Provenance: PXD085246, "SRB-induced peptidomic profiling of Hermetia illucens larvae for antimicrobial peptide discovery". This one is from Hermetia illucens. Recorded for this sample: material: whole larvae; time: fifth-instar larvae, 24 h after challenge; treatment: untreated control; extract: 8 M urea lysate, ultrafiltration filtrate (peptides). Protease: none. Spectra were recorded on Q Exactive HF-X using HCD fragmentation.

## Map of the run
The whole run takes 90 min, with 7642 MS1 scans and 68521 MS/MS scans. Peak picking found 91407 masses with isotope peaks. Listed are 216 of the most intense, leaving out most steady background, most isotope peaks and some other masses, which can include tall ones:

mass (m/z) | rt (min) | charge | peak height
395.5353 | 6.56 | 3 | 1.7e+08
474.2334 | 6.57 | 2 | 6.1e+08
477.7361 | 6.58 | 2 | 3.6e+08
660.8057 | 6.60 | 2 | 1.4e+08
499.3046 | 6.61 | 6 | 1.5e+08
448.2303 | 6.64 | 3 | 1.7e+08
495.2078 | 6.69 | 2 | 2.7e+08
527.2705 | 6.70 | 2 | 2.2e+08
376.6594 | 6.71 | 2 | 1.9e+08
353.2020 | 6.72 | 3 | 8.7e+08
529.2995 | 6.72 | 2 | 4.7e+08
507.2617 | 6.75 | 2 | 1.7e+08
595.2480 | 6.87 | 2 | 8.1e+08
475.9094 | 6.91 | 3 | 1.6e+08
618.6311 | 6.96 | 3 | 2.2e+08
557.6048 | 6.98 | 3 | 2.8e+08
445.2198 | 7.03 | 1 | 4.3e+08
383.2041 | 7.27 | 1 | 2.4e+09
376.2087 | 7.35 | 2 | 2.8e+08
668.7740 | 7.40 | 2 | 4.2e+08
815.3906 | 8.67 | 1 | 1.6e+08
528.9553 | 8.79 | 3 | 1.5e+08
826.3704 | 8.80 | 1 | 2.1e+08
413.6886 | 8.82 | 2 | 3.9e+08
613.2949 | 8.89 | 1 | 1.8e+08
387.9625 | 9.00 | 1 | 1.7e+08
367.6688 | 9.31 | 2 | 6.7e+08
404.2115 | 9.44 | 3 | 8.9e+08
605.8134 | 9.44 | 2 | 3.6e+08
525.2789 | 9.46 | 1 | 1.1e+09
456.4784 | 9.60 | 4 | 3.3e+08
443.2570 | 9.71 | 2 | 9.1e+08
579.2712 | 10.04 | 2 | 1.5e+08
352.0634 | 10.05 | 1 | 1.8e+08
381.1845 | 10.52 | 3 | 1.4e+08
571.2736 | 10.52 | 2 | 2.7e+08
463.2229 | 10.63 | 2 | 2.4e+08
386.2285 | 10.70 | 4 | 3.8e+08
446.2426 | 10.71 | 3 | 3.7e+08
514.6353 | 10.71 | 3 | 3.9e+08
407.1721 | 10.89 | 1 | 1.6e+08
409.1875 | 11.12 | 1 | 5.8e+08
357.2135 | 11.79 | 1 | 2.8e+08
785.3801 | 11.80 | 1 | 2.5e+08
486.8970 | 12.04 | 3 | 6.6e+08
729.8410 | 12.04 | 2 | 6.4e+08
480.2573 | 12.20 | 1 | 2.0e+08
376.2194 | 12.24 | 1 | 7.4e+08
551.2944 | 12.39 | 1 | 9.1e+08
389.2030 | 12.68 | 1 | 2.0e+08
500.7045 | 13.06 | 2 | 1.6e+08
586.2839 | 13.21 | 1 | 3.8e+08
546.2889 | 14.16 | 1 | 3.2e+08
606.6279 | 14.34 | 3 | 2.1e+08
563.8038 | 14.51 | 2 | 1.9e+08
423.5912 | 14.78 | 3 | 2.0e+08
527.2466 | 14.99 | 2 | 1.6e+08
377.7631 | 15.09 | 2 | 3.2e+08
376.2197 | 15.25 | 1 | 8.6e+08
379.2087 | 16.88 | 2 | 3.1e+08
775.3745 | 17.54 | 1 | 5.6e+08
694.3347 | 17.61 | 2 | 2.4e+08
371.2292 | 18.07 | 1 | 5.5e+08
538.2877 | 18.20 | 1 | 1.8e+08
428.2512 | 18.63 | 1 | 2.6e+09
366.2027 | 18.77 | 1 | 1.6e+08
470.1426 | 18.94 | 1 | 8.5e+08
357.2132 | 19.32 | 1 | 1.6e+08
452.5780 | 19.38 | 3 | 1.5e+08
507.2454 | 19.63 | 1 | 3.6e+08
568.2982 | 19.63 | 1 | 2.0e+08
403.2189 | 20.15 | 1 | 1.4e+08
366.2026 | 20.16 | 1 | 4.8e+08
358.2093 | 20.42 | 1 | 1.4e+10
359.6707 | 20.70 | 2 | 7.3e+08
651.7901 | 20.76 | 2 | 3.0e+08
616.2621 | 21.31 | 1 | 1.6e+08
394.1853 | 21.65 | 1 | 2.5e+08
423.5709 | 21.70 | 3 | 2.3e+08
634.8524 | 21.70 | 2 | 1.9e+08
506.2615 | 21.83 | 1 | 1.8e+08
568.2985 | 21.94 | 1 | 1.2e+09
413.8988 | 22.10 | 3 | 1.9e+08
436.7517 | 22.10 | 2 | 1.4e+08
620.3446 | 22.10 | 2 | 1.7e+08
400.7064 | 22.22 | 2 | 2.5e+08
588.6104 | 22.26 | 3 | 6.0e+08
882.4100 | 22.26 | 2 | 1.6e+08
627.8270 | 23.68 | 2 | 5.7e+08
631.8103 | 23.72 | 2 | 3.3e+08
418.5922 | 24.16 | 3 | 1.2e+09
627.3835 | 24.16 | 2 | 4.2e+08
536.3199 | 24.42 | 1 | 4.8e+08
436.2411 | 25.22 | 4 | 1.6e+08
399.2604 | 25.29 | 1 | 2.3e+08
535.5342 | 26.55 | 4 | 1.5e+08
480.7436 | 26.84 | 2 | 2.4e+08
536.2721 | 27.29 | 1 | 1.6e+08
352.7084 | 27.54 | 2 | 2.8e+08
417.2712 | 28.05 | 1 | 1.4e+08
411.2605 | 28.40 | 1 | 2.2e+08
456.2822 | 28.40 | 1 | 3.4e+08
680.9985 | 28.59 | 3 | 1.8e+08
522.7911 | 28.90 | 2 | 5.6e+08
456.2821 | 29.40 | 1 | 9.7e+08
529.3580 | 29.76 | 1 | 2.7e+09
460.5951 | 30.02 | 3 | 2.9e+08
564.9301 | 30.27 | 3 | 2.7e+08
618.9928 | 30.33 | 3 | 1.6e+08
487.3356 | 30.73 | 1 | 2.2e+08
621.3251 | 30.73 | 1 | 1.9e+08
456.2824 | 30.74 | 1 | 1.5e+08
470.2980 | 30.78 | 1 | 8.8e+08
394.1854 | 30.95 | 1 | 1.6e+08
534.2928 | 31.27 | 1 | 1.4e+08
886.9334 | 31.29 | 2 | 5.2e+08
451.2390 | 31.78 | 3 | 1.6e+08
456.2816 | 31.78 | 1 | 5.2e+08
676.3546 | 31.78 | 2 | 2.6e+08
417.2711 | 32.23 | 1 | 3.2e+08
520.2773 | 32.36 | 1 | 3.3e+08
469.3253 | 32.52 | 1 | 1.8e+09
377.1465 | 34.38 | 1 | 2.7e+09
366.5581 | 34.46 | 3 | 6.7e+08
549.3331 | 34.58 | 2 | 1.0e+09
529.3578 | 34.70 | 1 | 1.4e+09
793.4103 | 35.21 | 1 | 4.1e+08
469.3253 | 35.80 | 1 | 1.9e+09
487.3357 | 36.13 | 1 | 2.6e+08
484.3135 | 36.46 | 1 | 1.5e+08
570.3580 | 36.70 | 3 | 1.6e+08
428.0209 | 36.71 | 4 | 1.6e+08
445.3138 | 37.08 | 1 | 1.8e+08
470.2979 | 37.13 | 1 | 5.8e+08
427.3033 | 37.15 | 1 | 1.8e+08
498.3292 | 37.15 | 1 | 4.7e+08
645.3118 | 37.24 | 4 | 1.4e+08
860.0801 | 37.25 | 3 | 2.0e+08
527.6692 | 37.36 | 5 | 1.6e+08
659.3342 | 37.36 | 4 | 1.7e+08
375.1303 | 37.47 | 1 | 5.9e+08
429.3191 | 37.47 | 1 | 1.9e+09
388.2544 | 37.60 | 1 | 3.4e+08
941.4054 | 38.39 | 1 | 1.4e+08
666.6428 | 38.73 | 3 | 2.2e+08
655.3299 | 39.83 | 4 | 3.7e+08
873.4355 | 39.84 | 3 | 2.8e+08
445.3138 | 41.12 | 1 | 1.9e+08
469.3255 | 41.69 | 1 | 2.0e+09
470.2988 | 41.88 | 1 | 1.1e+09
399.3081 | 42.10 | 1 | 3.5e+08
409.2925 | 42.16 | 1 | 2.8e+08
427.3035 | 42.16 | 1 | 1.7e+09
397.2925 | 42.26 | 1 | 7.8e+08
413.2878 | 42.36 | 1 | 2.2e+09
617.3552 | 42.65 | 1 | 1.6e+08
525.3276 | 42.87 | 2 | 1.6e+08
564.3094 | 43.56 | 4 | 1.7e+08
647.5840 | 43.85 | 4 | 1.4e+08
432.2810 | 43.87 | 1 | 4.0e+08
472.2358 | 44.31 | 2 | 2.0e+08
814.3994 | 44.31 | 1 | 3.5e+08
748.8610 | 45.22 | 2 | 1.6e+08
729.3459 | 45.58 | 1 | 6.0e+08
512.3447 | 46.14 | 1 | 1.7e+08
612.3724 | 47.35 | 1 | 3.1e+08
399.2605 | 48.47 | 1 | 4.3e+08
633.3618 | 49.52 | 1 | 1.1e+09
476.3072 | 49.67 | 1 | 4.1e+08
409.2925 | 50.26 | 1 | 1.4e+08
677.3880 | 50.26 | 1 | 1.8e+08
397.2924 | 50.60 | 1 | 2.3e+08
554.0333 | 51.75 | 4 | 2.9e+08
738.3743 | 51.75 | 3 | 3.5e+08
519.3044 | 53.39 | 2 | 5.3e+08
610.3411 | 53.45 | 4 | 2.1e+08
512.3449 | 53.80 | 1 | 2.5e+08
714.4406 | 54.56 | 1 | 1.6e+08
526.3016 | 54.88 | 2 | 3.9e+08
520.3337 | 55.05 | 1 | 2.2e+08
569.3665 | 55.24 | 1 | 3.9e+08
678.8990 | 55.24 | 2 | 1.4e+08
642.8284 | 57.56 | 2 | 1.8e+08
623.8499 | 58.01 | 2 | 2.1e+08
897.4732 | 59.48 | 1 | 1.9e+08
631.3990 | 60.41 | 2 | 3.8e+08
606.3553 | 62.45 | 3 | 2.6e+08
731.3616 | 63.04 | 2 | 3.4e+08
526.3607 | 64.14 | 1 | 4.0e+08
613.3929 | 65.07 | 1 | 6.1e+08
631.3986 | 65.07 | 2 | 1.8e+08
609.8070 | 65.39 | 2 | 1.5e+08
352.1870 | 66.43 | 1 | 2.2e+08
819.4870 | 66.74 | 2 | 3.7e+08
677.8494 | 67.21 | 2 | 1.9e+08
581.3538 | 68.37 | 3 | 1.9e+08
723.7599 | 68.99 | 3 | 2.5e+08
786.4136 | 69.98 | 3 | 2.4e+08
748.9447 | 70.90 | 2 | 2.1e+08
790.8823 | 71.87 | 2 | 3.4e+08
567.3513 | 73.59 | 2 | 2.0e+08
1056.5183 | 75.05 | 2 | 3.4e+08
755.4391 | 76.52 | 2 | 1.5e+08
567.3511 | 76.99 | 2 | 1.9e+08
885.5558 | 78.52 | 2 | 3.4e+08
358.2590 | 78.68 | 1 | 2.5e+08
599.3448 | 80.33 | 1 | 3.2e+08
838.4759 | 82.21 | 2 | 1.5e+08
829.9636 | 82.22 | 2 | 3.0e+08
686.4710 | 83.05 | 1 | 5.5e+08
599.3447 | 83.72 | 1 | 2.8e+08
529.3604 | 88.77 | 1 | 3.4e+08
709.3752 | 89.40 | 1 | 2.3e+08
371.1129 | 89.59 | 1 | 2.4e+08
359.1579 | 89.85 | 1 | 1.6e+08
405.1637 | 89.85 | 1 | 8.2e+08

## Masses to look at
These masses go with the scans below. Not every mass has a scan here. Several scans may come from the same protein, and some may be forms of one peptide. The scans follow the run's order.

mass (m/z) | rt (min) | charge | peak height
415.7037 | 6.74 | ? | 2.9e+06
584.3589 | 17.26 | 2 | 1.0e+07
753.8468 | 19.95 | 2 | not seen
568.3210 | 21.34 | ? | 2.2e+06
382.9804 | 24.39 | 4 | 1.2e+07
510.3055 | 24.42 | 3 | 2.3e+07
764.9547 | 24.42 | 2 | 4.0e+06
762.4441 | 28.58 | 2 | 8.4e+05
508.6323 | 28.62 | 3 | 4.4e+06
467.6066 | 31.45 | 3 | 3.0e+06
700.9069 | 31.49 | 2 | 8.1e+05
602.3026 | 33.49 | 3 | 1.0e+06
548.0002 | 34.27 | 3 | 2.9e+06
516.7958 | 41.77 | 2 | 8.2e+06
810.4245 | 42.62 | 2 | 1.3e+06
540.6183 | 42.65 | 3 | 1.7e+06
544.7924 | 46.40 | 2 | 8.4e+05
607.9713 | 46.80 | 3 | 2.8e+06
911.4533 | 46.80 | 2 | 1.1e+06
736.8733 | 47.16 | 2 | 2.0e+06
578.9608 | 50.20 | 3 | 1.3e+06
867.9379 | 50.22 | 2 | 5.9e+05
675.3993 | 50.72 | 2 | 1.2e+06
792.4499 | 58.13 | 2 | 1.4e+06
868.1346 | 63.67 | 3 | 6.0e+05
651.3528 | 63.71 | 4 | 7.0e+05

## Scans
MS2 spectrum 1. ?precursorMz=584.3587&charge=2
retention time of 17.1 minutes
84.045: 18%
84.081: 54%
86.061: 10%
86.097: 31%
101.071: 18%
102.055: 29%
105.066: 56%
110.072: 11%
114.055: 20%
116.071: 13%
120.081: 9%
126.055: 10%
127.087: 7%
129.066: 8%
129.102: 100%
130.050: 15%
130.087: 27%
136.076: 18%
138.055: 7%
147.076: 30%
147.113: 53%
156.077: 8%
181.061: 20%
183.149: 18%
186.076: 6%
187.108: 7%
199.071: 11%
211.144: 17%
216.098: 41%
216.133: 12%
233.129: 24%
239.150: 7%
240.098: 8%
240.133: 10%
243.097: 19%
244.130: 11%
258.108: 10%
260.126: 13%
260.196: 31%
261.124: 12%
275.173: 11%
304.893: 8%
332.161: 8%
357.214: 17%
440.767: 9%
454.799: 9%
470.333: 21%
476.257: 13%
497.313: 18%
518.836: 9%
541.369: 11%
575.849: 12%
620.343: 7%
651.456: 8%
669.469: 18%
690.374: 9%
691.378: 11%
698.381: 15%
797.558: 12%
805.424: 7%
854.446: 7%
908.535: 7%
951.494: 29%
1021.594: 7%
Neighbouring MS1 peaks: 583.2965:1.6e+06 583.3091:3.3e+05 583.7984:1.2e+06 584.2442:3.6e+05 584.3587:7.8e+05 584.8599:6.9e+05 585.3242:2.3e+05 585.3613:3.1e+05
First choice: [+42.0106]-AEQKKAPLLK
Match confidence: 0.99
From: Trehalose 6-phosphate phosphatase (HERILL_LOCUS3025, A0A7R8UFX3)
Ions assigned:
ion	m/z
immonium E-H2O	84.045
immonium K-NH3	84.081
a1+	86.061
immonium L/I	86.097
immonium Q	101.071
immonium E	102.055
b1+	114.055
y1-H2O+	129.102
y1-NH3+	130.087
y1+	147.113
b2+	243.097
y2+	260.196
y8-NH3++	454.799
y4+	470.333
y5+	541.369
precursor-NH3++	575.849
y6+	669.469
b6+	698.381
y7+	797.558
b9+	1021.594

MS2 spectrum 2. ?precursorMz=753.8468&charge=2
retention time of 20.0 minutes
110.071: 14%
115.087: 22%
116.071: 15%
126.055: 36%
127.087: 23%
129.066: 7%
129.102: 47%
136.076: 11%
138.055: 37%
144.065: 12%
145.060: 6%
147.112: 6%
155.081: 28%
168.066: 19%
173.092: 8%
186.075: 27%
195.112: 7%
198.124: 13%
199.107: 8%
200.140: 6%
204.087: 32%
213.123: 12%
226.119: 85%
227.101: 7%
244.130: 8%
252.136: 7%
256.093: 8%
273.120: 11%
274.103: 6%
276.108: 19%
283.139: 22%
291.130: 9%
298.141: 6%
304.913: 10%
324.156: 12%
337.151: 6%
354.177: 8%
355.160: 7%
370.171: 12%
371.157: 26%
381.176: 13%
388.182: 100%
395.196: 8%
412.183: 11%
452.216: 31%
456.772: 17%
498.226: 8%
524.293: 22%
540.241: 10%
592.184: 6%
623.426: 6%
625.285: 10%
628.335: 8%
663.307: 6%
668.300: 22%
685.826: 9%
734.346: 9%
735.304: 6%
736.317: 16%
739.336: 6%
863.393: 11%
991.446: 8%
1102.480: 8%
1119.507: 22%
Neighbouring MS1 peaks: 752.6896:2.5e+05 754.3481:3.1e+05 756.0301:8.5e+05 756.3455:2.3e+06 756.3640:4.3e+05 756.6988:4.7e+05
First choice: GPPEAPNAEQQPQGS
Match confidence: 0.99
From: Calphotin-like (HERILL_LOCUS5707, A0A7R8UL47)
Ions assigned:
ion	m/z
a2+	127.087
y2-H2O+	145.060
b2+	155.081
b3+	252.136
y3-H2O+	273.120
y3-NH3+	274.103
int APN	283.139
y3+	291.130
int PEA	298.141
int PPE	324.156
int QQP	354.177
y4-H2O+	370.171
y4-NH3+	371.157
b4+	381.176
y4+	388.182
int EAPN	412.183
b5+	452.216
y5-H2O+	498.226
int PNAEQ	540.241
b7+	663.307
int PNAEQQ	668.300
b8+	734.346
b9+	863.393
b10+	991.446
b11-NH3+	1102.480
b11+	1119.507

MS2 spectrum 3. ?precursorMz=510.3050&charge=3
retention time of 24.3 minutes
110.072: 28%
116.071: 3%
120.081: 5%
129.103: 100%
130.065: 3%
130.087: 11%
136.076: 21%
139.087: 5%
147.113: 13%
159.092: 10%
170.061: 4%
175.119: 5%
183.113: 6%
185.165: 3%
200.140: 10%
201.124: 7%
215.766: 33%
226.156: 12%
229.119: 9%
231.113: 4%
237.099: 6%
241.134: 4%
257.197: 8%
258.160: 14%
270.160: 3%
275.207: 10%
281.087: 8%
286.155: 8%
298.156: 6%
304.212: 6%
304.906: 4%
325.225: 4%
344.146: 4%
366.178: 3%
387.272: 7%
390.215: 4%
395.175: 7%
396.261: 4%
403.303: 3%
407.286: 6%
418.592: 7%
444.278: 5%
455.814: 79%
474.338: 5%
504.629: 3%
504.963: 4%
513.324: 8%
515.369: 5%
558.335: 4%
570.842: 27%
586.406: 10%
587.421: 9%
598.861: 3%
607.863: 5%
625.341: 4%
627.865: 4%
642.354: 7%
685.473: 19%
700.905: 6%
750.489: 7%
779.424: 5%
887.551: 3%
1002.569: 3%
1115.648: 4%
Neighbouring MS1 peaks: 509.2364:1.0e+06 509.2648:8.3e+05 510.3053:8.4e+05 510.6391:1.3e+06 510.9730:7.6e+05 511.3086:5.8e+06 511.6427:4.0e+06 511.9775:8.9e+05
First choice: KWVLDHYLAKKK
Match confidence: 0.99
From: Trehalose 6-phosphate phosphatase (HERILL_LOCUS3025, A0A7R8UFX3)
Ions assigned:
ion	m/z
immonium H	110.072
y1-H2O+	129.103
y1-NH3+	130.087
immonium Y	136.076
y1+	147.113
immonium W	159.092
y2-H2O+	257.197
y2+	275.207
b2-NH3+	298.156
int LDH	366.178
b6++	390.215
y3+	403.303
y7++	444.278
y4+	474.338
precursor-NH3+++	504.629
precursor-NH3+++ iso1	504.963
y9++	558.335
y5+	587.421
y10-H2O++	598.861
y10++	607.863
b5-NH3+	625.341
b10++	627.865
b5+	642.354
y11++	700.905
y6+	750.489
b6+	779.424
y7+	887.551
y8+	1002.569
y9+	1115.648

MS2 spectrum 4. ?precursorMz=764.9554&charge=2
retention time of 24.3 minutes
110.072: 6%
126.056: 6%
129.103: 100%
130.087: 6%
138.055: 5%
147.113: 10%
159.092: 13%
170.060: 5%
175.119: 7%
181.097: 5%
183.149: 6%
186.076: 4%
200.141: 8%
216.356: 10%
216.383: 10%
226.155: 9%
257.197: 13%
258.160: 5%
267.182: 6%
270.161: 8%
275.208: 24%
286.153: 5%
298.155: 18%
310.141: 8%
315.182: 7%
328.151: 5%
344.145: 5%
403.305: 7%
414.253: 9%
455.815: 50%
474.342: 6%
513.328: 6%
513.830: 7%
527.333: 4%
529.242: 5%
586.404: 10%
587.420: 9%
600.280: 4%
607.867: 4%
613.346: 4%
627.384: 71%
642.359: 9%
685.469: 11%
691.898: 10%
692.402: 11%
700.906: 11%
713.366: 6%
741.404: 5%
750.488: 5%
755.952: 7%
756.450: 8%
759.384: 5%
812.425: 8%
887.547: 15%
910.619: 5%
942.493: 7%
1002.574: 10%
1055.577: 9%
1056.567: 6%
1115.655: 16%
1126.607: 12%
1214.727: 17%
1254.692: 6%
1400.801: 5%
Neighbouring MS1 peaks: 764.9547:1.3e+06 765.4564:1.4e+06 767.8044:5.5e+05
The same neutral mass as scan 3, at another charge and at about the same time. The peaks in common include that scan's y4+, y5+, y6+, y7+, y8+, y9+, y10++ and y11++.
First choice: KWVLDHYLAKKK
Match confidence: 0.99
From: Trehalose 6-phosphate phosphatase (HERILL_LOCUS3025, A0A7R8UFX3)
Ions assigned:
ion	m/z
immonium H	110.072
y1-H2O+	129.103
y1-NH3+	130.087
y1+	147.113
immonium W	159.092
y2-H2O+	257.197
y2+	275.208
b2-NH3+	298.155
b2+	315.182
y3+	403.305
b3+	414.253
y4+	474.342
b4+	527.333
int LDHY	529.242
y5+	587.420
y10++	607.867
b5+	642.359
b11++	691.898
y11-NH3++	692.402
y11++	700.906
y6+	750.488
precursor-H2O++	755.952
precursor-NH3++	756.450
y7+	887.547
b7+	942.493
y8+	1002.574
b8+	1055.577
y9+	1115.655
b9+	1126.607
y10+	1214.727
b10+	1254.692
y11+	1400.801

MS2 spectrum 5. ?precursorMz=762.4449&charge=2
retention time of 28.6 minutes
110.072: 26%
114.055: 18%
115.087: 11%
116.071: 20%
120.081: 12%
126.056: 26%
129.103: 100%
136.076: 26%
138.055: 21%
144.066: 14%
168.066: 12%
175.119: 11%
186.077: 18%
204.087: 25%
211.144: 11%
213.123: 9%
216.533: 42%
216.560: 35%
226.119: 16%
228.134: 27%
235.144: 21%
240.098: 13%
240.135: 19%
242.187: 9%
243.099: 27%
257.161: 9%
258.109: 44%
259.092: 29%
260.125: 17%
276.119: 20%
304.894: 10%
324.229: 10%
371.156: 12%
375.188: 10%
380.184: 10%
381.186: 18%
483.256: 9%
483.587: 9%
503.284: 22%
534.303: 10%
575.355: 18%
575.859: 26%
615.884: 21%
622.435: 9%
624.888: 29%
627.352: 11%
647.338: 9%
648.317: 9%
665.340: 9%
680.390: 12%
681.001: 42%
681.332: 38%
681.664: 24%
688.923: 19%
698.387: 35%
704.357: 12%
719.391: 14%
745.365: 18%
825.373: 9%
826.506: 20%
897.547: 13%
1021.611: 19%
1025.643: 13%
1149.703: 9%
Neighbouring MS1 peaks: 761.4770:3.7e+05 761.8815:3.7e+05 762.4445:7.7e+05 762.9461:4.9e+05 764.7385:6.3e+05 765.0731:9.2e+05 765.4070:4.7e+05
Relative to scan 1, this peptide measures about 356.17 Da heavier. The peaks in common include scan 1's b1+, b2+, b6+ and b9+. Moved by the same mass: scan 1's y1+ to 503.284 (y4+ here), y4+ to 826.506 (y7+ here), y5+ to 897.547 (y8+ here), y6+ to 1025.643 (y9+ here).
First choice: [+42.0106]-AEQKKAPLLKVQE
Match confidence: 0.99
From: Trehalose 6-phosphate phosphatase (HERILL_LOCUS3025, A0A7R8UFX3)
Ions assigned:
ion	m/z
b1+	114.055
b2+	243.099
y2-H2O+	258.109
y2-NH3+	259.092
y2+	276.119
int PLL	324.229
b3+	371.156
y3+	375.188
y4+	503.284
b10++	575.355
b11-H2O++	615.884
b11++	624.888
b5+	627.352
b12++	688.923
b6+	698.387
y7+	826.506
y8+	897.547
b9+	1021.611
y9+	1025.643
b10+	1149.703

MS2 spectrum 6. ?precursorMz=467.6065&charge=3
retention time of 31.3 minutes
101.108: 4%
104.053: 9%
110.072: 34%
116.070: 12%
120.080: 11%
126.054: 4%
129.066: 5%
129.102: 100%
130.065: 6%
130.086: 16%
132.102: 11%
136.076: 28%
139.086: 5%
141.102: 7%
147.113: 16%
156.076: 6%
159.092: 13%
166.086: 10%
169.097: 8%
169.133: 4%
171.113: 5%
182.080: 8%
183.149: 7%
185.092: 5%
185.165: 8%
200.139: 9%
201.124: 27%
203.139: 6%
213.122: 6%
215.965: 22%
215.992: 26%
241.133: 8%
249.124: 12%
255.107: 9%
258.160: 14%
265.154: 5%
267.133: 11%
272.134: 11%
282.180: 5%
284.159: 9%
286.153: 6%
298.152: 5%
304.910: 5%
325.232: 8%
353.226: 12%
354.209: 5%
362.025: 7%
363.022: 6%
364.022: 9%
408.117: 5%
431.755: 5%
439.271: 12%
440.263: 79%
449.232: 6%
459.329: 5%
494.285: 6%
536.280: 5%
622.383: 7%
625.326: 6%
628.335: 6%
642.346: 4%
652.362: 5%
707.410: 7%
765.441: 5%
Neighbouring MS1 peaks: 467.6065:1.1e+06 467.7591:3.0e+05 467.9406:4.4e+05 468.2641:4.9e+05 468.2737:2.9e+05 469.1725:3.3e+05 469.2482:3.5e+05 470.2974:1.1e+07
Compared with scan 3, the neutral mass is about 128.10 Da lighter. Shared peaks include scan 3's y1+. Moved by the same mass, divided by the ion's charge: that scan's y5+ to 459.329 (y4+ here), y6+ to 622.383 (y5+ here), y9++ to 494.285 (y8++ here).
First choice: KWVLDHYLAKK
Match confidence: 0.90
From: Trehalose 6-phosphate phosphatase (HERILL_LOCUS3025, A0A7R8UFX3)
Ions assigned:
ion	m/z
a1+	101.108
immonium H	110.072
y1-H2O+	129.102
y1-NH3+	130.086
immonium Y	136.076
y1+	147.113
immonium W	159.092
b2-NH3+	298.152
y4+	459.329
y8++	494.285
y5+	622.383
b5-NH3+	625.326
y10-NH3++	628.335

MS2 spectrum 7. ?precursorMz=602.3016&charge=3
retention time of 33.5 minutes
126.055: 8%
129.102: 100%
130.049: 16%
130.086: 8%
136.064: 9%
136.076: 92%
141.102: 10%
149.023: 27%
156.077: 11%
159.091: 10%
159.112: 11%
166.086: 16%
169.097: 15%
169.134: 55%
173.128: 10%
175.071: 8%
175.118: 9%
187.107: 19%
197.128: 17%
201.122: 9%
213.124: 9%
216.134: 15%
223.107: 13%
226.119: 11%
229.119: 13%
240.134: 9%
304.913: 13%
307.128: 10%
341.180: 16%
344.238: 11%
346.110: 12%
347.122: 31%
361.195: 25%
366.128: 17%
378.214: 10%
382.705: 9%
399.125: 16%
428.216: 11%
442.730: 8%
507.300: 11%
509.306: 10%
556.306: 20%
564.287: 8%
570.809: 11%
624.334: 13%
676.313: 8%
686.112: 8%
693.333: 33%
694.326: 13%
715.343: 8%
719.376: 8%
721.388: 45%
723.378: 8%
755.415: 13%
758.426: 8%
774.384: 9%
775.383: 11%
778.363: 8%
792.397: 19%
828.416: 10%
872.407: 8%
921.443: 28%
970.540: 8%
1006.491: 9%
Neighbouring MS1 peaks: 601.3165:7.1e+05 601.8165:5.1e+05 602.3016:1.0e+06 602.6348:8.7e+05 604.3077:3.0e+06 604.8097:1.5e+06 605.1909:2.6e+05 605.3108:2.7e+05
First choice: AANHGLEVEYPDKSKF
Match confidence: 0.99
From: Trehalose 6-phosphate phosphatase (HERILL_LOCUS3025, A0A7R8UFX3)
Ions assigned:
ion	m/z
immonium Y	136.076
y1+	166.086
int PDK	341.180
y6++	361.195
y7++	442.730
y4+	509.306
int PDKSK	556.306
b6+	564.287
y5+	624.334
b7+	693.333
y6+	721.388
b8-H2O+	774.384
b8+	792.397
b9+	921.443

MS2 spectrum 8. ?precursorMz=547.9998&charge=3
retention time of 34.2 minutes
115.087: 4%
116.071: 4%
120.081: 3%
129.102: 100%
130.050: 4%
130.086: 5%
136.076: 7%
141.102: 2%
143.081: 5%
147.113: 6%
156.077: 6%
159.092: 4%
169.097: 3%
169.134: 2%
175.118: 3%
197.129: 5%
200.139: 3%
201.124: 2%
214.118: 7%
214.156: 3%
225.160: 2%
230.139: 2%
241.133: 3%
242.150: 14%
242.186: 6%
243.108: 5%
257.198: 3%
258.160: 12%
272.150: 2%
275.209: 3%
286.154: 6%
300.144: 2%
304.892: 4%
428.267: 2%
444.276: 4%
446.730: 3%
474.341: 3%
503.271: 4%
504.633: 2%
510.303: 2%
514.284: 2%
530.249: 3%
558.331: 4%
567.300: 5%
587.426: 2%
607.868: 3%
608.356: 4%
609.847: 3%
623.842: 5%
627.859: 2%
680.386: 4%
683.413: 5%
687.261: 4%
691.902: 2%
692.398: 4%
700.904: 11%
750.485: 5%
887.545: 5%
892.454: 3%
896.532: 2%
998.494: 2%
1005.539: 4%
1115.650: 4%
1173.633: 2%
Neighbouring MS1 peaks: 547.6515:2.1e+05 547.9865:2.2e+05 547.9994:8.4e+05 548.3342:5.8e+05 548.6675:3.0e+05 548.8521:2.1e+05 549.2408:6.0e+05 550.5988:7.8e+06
Compared with scan 4, the neutral mass is about 113.08 Da heavier. The peaks in common include scan 4's y2+, y4+, y5+, y6+, y7+, y9+, y10++ and y11++. Shifted by that mass: scan 4's b2+ to 428.267 (b3+ here).
First choice: LKWVLDHYLAKKK
Match confidence: 0.99
From: Trehalose 6-phosphate phosphatase (HERILL_LOCUS3025, A0A7R8UFX3)
Ions assigned:
ion	m/z
y1-H2O+	129.102
y1-NH3+	130.086
immonium Y	136.076
y1+	147.113
immonium W	159.092
b2-NH3+	225.160
b2+	242.186
y2-H2O+	257.198
y2+	275.209
b3+	428.267
y7++	444.276
y4+	474.341
b4-NH3+	510.303
y9++	558.331
y5+	587.426
y10++	607.868
y11-H2O++	691.902
y11-NH3++	692.398
y11++	700.904
y6+	750.485
y7+	887.545
y9+	1115.650

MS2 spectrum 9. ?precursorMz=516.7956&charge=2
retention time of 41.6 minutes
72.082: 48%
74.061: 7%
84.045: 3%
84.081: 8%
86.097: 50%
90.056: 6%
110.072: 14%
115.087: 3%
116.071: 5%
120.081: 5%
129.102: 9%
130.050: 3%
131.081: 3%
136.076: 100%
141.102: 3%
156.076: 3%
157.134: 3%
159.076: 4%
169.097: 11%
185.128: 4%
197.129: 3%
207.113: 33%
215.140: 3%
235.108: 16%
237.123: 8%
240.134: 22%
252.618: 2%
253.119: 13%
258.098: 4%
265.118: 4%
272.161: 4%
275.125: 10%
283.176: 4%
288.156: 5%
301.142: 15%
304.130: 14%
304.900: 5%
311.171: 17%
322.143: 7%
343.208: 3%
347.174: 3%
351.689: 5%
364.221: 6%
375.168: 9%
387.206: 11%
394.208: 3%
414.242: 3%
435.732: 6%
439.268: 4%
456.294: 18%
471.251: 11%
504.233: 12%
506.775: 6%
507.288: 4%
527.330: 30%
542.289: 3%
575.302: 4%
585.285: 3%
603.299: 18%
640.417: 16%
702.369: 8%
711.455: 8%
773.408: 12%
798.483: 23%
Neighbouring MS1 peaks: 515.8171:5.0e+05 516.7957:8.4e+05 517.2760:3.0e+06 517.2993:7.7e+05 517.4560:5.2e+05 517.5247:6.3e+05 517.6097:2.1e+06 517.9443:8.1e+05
First choice: AYSAIAPARL
Match confidence: 0.95
From: Calphotin-like (HERILL_LOCUS5707, A0A7R8UL47)
Ions assigned:
ion	m/z
immonium L/I	86.097
int SA-CO	131.081
immonium Y	136.076
int AP-CO	141.102
int AI-CO	157.134
int SA	159.076
int AP	169.097
int AI	185.128
a2+	207.113
b2+	235.108
int APA	240.134
int SAI	272.161
b3-H2O+	304.130
b3+	322.143
b4-H2O+	375.168
y4-NH3+	439.268
y4+	456.294
y5+	527.330
y6+	640.417
y7+	711.455
y8+	798.483

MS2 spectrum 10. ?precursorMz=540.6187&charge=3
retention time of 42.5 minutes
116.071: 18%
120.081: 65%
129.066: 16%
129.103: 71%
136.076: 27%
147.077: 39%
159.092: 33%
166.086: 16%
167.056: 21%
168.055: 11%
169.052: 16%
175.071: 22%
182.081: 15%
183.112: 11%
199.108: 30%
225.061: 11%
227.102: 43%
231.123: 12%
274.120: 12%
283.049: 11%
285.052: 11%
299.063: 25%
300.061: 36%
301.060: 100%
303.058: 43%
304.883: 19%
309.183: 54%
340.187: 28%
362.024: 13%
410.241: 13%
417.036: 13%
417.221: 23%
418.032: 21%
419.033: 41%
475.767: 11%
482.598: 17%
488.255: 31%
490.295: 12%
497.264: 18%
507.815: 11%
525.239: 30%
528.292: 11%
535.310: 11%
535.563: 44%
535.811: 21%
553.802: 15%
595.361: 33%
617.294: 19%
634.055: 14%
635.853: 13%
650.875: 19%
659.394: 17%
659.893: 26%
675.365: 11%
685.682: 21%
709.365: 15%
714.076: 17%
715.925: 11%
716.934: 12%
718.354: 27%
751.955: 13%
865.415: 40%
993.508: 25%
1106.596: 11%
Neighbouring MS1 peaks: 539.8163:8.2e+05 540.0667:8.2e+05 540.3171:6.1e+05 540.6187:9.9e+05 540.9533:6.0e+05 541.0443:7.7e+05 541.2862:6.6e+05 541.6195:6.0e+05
First choice: SSPELLKFTEANGRA
Match confidence: 0.99
From: Calphotin-like (HERILL_LOCUS5707, A0A7R8UL47)
Ions assigned:
ion	m/z
immonium F	120.081
a2+	147.077
b2+	175.071
int PEL	340.187
y4+	417.221
y13+++	482.598
y5+	488.255
y9++	497.264
y10++	553.802
y6+	617.294
y7+	718.354
y8+	865.415
y9+	993.508
y10+	1106.596

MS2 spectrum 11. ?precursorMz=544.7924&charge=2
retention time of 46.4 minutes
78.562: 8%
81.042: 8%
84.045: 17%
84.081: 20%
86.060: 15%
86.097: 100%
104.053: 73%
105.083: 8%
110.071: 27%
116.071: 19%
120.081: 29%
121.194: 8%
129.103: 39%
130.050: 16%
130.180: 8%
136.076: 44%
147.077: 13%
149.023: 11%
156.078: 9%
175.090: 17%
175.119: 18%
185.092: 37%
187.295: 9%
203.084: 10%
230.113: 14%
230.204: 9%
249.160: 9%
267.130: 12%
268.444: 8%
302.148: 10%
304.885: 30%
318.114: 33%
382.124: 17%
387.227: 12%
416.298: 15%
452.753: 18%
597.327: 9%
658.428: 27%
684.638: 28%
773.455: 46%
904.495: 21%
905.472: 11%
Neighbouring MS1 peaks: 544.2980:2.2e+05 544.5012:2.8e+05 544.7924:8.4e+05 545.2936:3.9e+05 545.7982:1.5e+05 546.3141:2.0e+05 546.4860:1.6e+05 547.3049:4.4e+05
First choice: [+42.0106]-AAMDLELKR
Match confidence: 0.90
From: Prefoldin subunit 1 (HERILL_LOCUS8733, A0A7R8URX1)
Ions assigned:
ion	m/z
immonium E-H2O	84.045
immonium K-NH3	84.081
a1+	86.060
immonium L/I	86.097
immonium M	104.053
int AM-CO	175.090
y1+	175.119
b2+	185.092
int AM	203.084
int AMD	318.114
y6++	387.227
y3+	416.298
y7++	452.753
y5+	658.428
y6+	773.455
y7+	904.495

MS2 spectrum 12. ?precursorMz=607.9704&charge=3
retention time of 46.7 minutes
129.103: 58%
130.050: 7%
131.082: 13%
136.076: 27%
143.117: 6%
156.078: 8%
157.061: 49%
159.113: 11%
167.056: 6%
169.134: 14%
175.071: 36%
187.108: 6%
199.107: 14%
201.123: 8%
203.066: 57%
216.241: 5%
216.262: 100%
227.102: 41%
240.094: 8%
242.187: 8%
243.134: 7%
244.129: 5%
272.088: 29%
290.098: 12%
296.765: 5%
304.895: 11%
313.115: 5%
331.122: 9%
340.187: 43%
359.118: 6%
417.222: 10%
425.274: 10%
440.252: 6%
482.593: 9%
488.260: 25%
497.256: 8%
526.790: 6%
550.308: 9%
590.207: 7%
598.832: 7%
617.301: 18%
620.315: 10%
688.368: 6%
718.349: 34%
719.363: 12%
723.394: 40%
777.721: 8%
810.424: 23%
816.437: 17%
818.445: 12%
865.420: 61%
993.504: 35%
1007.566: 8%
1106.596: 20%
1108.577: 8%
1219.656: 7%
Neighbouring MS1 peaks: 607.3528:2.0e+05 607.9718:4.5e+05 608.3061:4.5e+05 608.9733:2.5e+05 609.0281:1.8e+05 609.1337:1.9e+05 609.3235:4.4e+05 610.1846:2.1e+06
Compared with scan 10, the neutral mass is about 202.06 Da heavier. The peaks in common include scan 10's y4+, y5+, y6+, y7+, y8+, y9+, y9++ and y10+.
First choice: SDSSPELLKFTEANGRA
Match confidence: 0.99
From: Calphotin-like (HERILL_LOCUS5707, A0A7R8UL47)
Ions assigned:
ion	m/z
a2+	175.071
int PE-CO	199.107
b2+	203.066
int PE	227.102
int LK	242.187
int EL	243.134
b3-H2O+	272.088
b3+	290.098
int PEL	340.187
b4-H2O+	359.118
y4+	417.222
y5+	488.260
y9++	497.256
y6+	617.301
y7+	718.349
y13++	723.394
y15++	810.424
y8+	865.420
y9+	993.504
y10+	1106.596

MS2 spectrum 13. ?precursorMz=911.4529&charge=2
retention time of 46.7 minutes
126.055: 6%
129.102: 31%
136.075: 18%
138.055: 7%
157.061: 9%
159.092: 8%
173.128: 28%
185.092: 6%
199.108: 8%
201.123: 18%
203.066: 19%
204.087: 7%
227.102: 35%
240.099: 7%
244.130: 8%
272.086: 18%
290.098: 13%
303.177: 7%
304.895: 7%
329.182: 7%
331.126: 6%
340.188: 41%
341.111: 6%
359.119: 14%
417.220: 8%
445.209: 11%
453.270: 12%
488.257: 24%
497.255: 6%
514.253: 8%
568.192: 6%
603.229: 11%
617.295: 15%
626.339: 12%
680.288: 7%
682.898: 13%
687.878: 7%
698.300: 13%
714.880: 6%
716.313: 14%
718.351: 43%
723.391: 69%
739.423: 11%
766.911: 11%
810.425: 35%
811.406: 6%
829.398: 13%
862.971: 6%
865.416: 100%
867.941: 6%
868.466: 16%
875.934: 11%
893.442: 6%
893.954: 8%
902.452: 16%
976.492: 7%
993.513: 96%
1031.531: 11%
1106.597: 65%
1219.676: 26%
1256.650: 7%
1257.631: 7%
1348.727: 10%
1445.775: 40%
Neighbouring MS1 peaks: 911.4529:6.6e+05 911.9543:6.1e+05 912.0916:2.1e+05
Same neutral mass as scan 12, in a different charge state and at about the same time. The peaks in common include scan 12's y6+, y7+, y8+, y9+, y9++, y10+, y13++ and y15++.
First choice: SDSSPELLKFTEANGRA
Match confidence: 0.99
From: Calphotin-like (HERILL_LOCUS5707, A0A7R8UL47)
Ions assigned:
ion	m/z
int SP	185.092
int PE-CO	199.108
b2+	203.066
int PE	227.102
b3-H2O+	272.086
b3+	290.098
y3+	303.177
int PEL	340.188
b4-H2O+	359.119
y4+	417.220
int PELL	453.270
y5+	488.257
y9++	497.255
b6+	603.229
y6+	617.295
b7-H2O+	698.300
y13-NH3++	714.880
b7+	716.313
y7+	718.351
y13++	723.391
y14++	766.911
y15++	810.425
b8+	829.398
y8+	865.416
y16++	867.941
precursor-H2O++	902.452
y9-NH3+	976.492
y9+	993.513
y10+	1106.597
y11+	1219.676
y12+	1348.727
y13+	1445.775

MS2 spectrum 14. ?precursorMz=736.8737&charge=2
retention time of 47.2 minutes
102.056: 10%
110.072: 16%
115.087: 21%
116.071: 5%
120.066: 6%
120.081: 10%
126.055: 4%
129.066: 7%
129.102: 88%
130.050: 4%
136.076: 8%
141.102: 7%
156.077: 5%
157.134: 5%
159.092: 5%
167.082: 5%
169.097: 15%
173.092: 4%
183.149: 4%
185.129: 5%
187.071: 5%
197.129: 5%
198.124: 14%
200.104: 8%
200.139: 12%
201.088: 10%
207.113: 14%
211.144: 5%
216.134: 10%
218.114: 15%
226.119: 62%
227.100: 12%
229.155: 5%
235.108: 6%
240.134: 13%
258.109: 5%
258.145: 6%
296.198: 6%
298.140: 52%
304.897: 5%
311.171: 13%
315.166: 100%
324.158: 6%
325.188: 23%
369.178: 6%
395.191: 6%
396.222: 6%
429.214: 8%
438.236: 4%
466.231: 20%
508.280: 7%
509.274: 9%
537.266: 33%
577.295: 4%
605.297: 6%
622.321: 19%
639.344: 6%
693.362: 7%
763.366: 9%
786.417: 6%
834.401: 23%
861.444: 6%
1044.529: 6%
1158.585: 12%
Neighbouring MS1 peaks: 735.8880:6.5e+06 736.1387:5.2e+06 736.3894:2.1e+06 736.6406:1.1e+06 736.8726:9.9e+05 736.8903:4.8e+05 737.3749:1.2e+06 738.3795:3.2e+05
First choice: APEPAAPEAPLNPQA
Match confidence: 0.99
From: Calphotin-like (HERILL_LOCUS5707, A0A7R8UL47)
Ions assigned:
ion	m/z
immonium E	102.056
a2+	141.102
b2+	169.097
int PL-CO	183.149
int PQ-CO	198.124
y2-H2O+	200.104
y2-NH3+	201.088
int PL	211.144
y2+	218.114
int PQ	226.119
int PAA	240.134
b3+	298.140
y3+	315.166
int PEP	324.158
int PLN	325.188
int EPAA	369.178
b4+	395.191
int APLN	396.222
y4+	429.214
a5+	438.236
b5+	466.231
int PEAPL	508.280
a6+	509.274
b6+	537.266
y6-NH3+	622.321
y6+	639.344
y7-NH3+	693.362
b8+	763.366
b9+	834.401
b11+	1044.529
b12+	1158.585

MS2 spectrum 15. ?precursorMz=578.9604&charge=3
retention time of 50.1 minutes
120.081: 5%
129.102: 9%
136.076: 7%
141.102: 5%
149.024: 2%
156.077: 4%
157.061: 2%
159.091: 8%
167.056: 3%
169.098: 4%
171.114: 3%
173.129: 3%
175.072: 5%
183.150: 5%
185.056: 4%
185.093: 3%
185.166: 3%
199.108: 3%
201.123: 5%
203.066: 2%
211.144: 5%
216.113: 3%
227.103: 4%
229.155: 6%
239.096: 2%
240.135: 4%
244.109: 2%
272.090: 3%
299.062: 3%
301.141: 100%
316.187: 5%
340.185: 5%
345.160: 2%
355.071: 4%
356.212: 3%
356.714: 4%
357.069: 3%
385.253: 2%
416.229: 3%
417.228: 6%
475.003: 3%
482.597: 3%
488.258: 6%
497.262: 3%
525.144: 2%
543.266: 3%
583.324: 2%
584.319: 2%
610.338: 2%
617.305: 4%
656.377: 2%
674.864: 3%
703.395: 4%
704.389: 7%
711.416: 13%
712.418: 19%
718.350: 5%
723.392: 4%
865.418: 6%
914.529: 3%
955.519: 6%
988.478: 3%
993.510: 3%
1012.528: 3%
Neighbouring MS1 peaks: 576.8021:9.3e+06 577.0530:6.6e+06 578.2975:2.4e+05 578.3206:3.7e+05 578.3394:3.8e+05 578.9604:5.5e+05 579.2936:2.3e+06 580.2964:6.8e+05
Against scan 12, the neutral mass is about 87.03 Da lighter. Recurring here: that scan's y4+, y5+, y6+, y7+, y8+, y9+, y9++ and y13++. Moved by the same mass: scan 12's b3+ to 203.066 (b2+ here).
First choice: DSSPELLKFTEANGRA
Match confidence: 0.99
From: Calphotin-like (HERILL_LOCUS5707, A0A7R8UL47)
Ions assigned:
ion	m/z
immonium F	120.081
a2+	175.072
b2-H2O+	185.056
b2+	203.066
b3-H2O+	272.090
y4+	417.228
y13+++	482.597
y5+	488.258
y9++	497.262
y11++	610.338
y6+	617.305
y12++	674.864
y7+	718.350
y13++	723.392
y8+	865.418
y9+	993.510

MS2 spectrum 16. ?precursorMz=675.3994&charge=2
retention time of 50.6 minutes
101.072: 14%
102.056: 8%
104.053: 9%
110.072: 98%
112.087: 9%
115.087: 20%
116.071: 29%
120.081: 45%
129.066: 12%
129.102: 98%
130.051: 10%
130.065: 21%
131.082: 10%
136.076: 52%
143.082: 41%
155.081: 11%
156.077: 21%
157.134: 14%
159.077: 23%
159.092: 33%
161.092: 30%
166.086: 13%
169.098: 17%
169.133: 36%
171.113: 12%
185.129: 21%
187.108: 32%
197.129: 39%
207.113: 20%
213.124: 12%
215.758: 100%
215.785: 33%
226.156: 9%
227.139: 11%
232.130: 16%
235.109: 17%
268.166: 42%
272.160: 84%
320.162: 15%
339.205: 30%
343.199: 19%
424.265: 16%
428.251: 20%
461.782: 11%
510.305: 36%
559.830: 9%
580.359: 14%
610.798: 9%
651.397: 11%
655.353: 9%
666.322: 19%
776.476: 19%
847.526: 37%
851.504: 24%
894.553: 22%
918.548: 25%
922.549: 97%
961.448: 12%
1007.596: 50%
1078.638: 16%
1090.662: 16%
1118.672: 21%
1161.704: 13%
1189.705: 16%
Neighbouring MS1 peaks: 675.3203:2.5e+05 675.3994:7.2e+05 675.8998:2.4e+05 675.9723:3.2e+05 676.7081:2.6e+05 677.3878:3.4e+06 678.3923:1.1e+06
First choice: SAIAPARLAAPVAAA
Match confidence: 0.99
From: Calphotin-like (HERILL_LOCUS5707, A0A7R8UL47)
Ions assigned:
ion	m/z
immonium R-NH3	112.087
a2+	131.082
y2-H2O+	143.082
b2+	159.077
y2+	161.092
y3+	232.130
int APV	268.166
b3+	272.160
int AAPV	339.205
b4+	343.199
y5+	428.251
b10++	461.782
b11++	510.305
int PARLAA	580.359
b9+	851.504
a10+	894.553
b10+	922.549
y11+	1007.596
y12+	1078.638
b12+	1118.672
a13+	1161.704
b13+	1189.705

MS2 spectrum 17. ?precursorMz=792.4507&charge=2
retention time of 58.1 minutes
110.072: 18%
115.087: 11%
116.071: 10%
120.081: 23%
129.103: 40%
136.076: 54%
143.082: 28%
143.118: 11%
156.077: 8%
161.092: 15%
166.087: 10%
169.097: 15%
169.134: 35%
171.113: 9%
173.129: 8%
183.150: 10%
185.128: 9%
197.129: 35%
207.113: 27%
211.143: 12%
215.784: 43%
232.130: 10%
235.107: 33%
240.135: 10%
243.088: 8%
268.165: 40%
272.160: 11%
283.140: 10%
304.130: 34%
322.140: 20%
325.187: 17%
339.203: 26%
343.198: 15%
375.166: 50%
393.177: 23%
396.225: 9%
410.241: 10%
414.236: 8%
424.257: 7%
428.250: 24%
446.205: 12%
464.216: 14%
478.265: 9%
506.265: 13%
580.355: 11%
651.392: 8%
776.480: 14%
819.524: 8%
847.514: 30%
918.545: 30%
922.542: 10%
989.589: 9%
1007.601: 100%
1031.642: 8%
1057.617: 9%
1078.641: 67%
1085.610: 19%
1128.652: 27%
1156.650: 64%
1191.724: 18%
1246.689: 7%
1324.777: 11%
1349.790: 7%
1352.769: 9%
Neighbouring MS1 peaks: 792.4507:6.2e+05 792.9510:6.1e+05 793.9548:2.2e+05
Relative to scan 16, this peptide measures about 234.10 Da heavier. Shared peaks include that scan's y2+, y3+, y5+, y11+ and y12+. Shifted by that mass: that scan's b2+ to 393.177 (b4+ here), b3+ to 506.265 (b5+ here), b9+ to 1085.610 (b11+ here), b10+ to 1156.650 (b12+ here), b12+ to 1352.769 (b14+ here).
First choice: AYSAIAPARLAAPVAAA
Match confidence: 0.99
From: Calphotin-like (HERILL_LOCUS5707, A0A7R8UL47)
Ions assigned:
ion	m/z
immonium Y	136.076
y2-H2O+	143.082
int VA-CO	143.118
y2+	161.092
int AP	169.097
int PV-CO	169.134
int VA	171.113
int AI	185.128
int PV	197.129
a2+	207.113
y3+	232.130
b2+	235.107
int APA	240.135
int APV	268.165
int SAI	272.160
b3-H2O+	304.130
b3+	322.140
int AAPV	339.203
int SAIA	343.198
b4-H2O+	375.166
b4+	393.177
y5+	428.250
a5+	478.265
b5+	506.265
int PARLAA	580.355
y11+	1007.601
a11+	1057.617
y12+	1078.641
b11+	1085.610
a12+	1128.652
b12+	1156.650
y13+	1191.724
a14+	1324.777
y15+	1349.790
b14+	1352.769

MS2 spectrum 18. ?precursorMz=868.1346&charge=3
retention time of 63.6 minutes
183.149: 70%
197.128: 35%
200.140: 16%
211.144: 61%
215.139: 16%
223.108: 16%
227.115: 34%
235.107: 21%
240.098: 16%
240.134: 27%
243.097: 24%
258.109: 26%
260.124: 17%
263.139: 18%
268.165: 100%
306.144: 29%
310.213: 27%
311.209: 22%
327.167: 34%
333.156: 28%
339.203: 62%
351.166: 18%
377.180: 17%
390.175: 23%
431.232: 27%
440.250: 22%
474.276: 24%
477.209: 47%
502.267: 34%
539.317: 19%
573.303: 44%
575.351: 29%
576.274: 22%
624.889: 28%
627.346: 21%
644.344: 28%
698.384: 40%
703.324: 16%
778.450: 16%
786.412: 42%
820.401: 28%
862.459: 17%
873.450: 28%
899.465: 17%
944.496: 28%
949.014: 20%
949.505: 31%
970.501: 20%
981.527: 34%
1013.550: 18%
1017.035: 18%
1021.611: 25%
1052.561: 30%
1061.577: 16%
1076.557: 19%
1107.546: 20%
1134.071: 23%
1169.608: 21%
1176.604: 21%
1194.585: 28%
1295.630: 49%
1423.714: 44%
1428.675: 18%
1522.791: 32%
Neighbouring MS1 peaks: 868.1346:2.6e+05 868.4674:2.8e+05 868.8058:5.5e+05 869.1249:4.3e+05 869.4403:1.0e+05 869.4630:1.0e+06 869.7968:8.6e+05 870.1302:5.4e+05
Compared with scan 5, the neutral mass is about 1078.51 Da heavier. Shared peaks include that scan's b2+, b5+, b6+, b9+, b10++ and b11++.
First choice: [+42.0106]-AEQKKAPLLKVQEDFEKNIQGF
Match confidence: 0.90
From: Trehalose 6-phosphate phosphatase (HERILL_LOCUS3025, A0A7R8UFX3)
Ions assigned:
ion	m/z
y2+	223.108
b2+	243.097
y3-H2O+	333.156
y3+	351.166
b10++	575.351
b11++	624.889
b5+	627.346
b6+	698.384
precursor-NH3+++	862.459
y16-NH3++	944.496
b16++	949.014
b9+	1021.611
y18++	1052.561
b18-NH3++	1061.577

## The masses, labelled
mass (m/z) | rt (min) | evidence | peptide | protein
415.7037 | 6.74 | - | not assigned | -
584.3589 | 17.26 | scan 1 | [+42.0106]-AEQKKAPLLK | Trehalose 6-phosphate phosphatase (A0A7R8UFX3)
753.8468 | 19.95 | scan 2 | GPPEAPNAEQQPQGS | Calphotin-like (A0A7R8UL47)
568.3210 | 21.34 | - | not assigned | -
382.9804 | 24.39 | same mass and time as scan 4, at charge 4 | KWVLDHYLAKKK | Trehalose 6-phosphate phosphatase (A0A7R8UFX3)
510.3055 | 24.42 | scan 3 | KWVLDHYLAKKK | Trehalose 6-phosphate phosphatase (A0A7R8UFX3)
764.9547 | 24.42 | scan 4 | KWVLDHYLAKKK | Trehalose 6-phosphate phosphatase (A0A7R8UFX3)
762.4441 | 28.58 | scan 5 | [+42.0106]-AEQKKAPLLKVQE | Trehalose 6-phosphate phosphatase (A0A7R8UFX3)
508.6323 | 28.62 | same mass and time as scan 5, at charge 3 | [+42.0106]-AEQKKAPLLKVQE | Trehalose 6-phosphate phosphatase (A0A7R8UFX3)
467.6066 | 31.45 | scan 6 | KWVLDHYLAKK | Trehalose 6-phosphate phosphatase (A0A7R8UFX3)
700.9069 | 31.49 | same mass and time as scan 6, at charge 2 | KWVLDHYLAKK | Trehalose 6-phosphate phosphatase (A0A7R8UFX3)
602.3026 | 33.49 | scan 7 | AANHGLEVEYPDKSKF | Trehalose 6-phosphate phosphatase (A0A7R8UFX3)
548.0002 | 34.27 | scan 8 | LKWVLDHYLAKKK | Trehalose 6-phosphate phosphatase (A0A7R8UFX3)
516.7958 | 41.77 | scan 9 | AYSAIAPARL | Calphotin-like (A0A7R8UL47)
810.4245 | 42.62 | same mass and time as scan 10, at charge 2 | SSPELLKFTEANGRA | Calphotin-like (A0A7R8UL47)
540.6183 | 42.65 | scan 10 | SSPELLKFTEANGRA | Calphotin-like (A0A7R8UL47)
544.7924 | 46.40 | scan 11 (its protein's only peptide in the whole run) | [+42.0106]-AAMDLELKR | Prefoldin subunit 1 (A0A7R8URX1) (rests on one peptide)
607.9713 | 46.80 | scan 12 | SDSSPELLKFTEANGRA | Calphotin-like (A0A7R8UL47)
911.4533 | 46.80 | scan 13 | SDSSPELLKFTEANGRA | Calphotin-like (A0A7R8UL47)
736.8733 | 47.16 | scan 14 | APEPAAPEAPLNPQA | Calphotin-like (A0A7R8UL47)
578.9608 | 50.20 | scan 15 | DSSPELLKFTEANGRA | Calphotin-like (A0A7R8UL47)
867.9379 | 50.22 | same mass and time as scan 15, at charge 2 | DSSPELLKFTEANGRA | Calphotin-like (A0A7R8UL47)
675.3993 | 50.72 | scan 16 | SAIAPARLAAPVAAA | Calphotin-like (A0A7R8UL47)
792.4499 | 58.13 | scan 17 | AYSAIAPARLAAPVAAA | Calphotin-like (A0A7R8UL47)
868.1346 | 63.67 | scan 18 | [+42.0106]-AEQKKAPLLKVQEDFEKNIQGF | Trehalose 6-phosphate phosphatase (A0A7R8UFX3)
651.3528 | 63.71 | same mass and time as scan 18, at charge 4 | [+42.0106]-AEQKKAPLLKVQEDFEKNIQGF | Trehalose 6-phosphate phosphatase (A0A7R8UFX3)

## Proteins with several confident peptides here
- Scans 1, 3, 4, 5, 6, 7, 8 and 18: 7 peptides of Trehalose 6-phosphate phosphatase (HERILL_LOCUS3025, A0A7R8UFX3). These scans cover residues 2-23, 92-107 and 262-274 of its 274 residues.
- Scans 2, 9, 10, 12, 13, 14, 15, 16 and 17: 8 peptides of Calphotin-like (HERILL_LOCUS5707, A0A7R8UL47). These scans cover residues 247-263, 312-326, 353-367 and 371-387 of its 387 residues.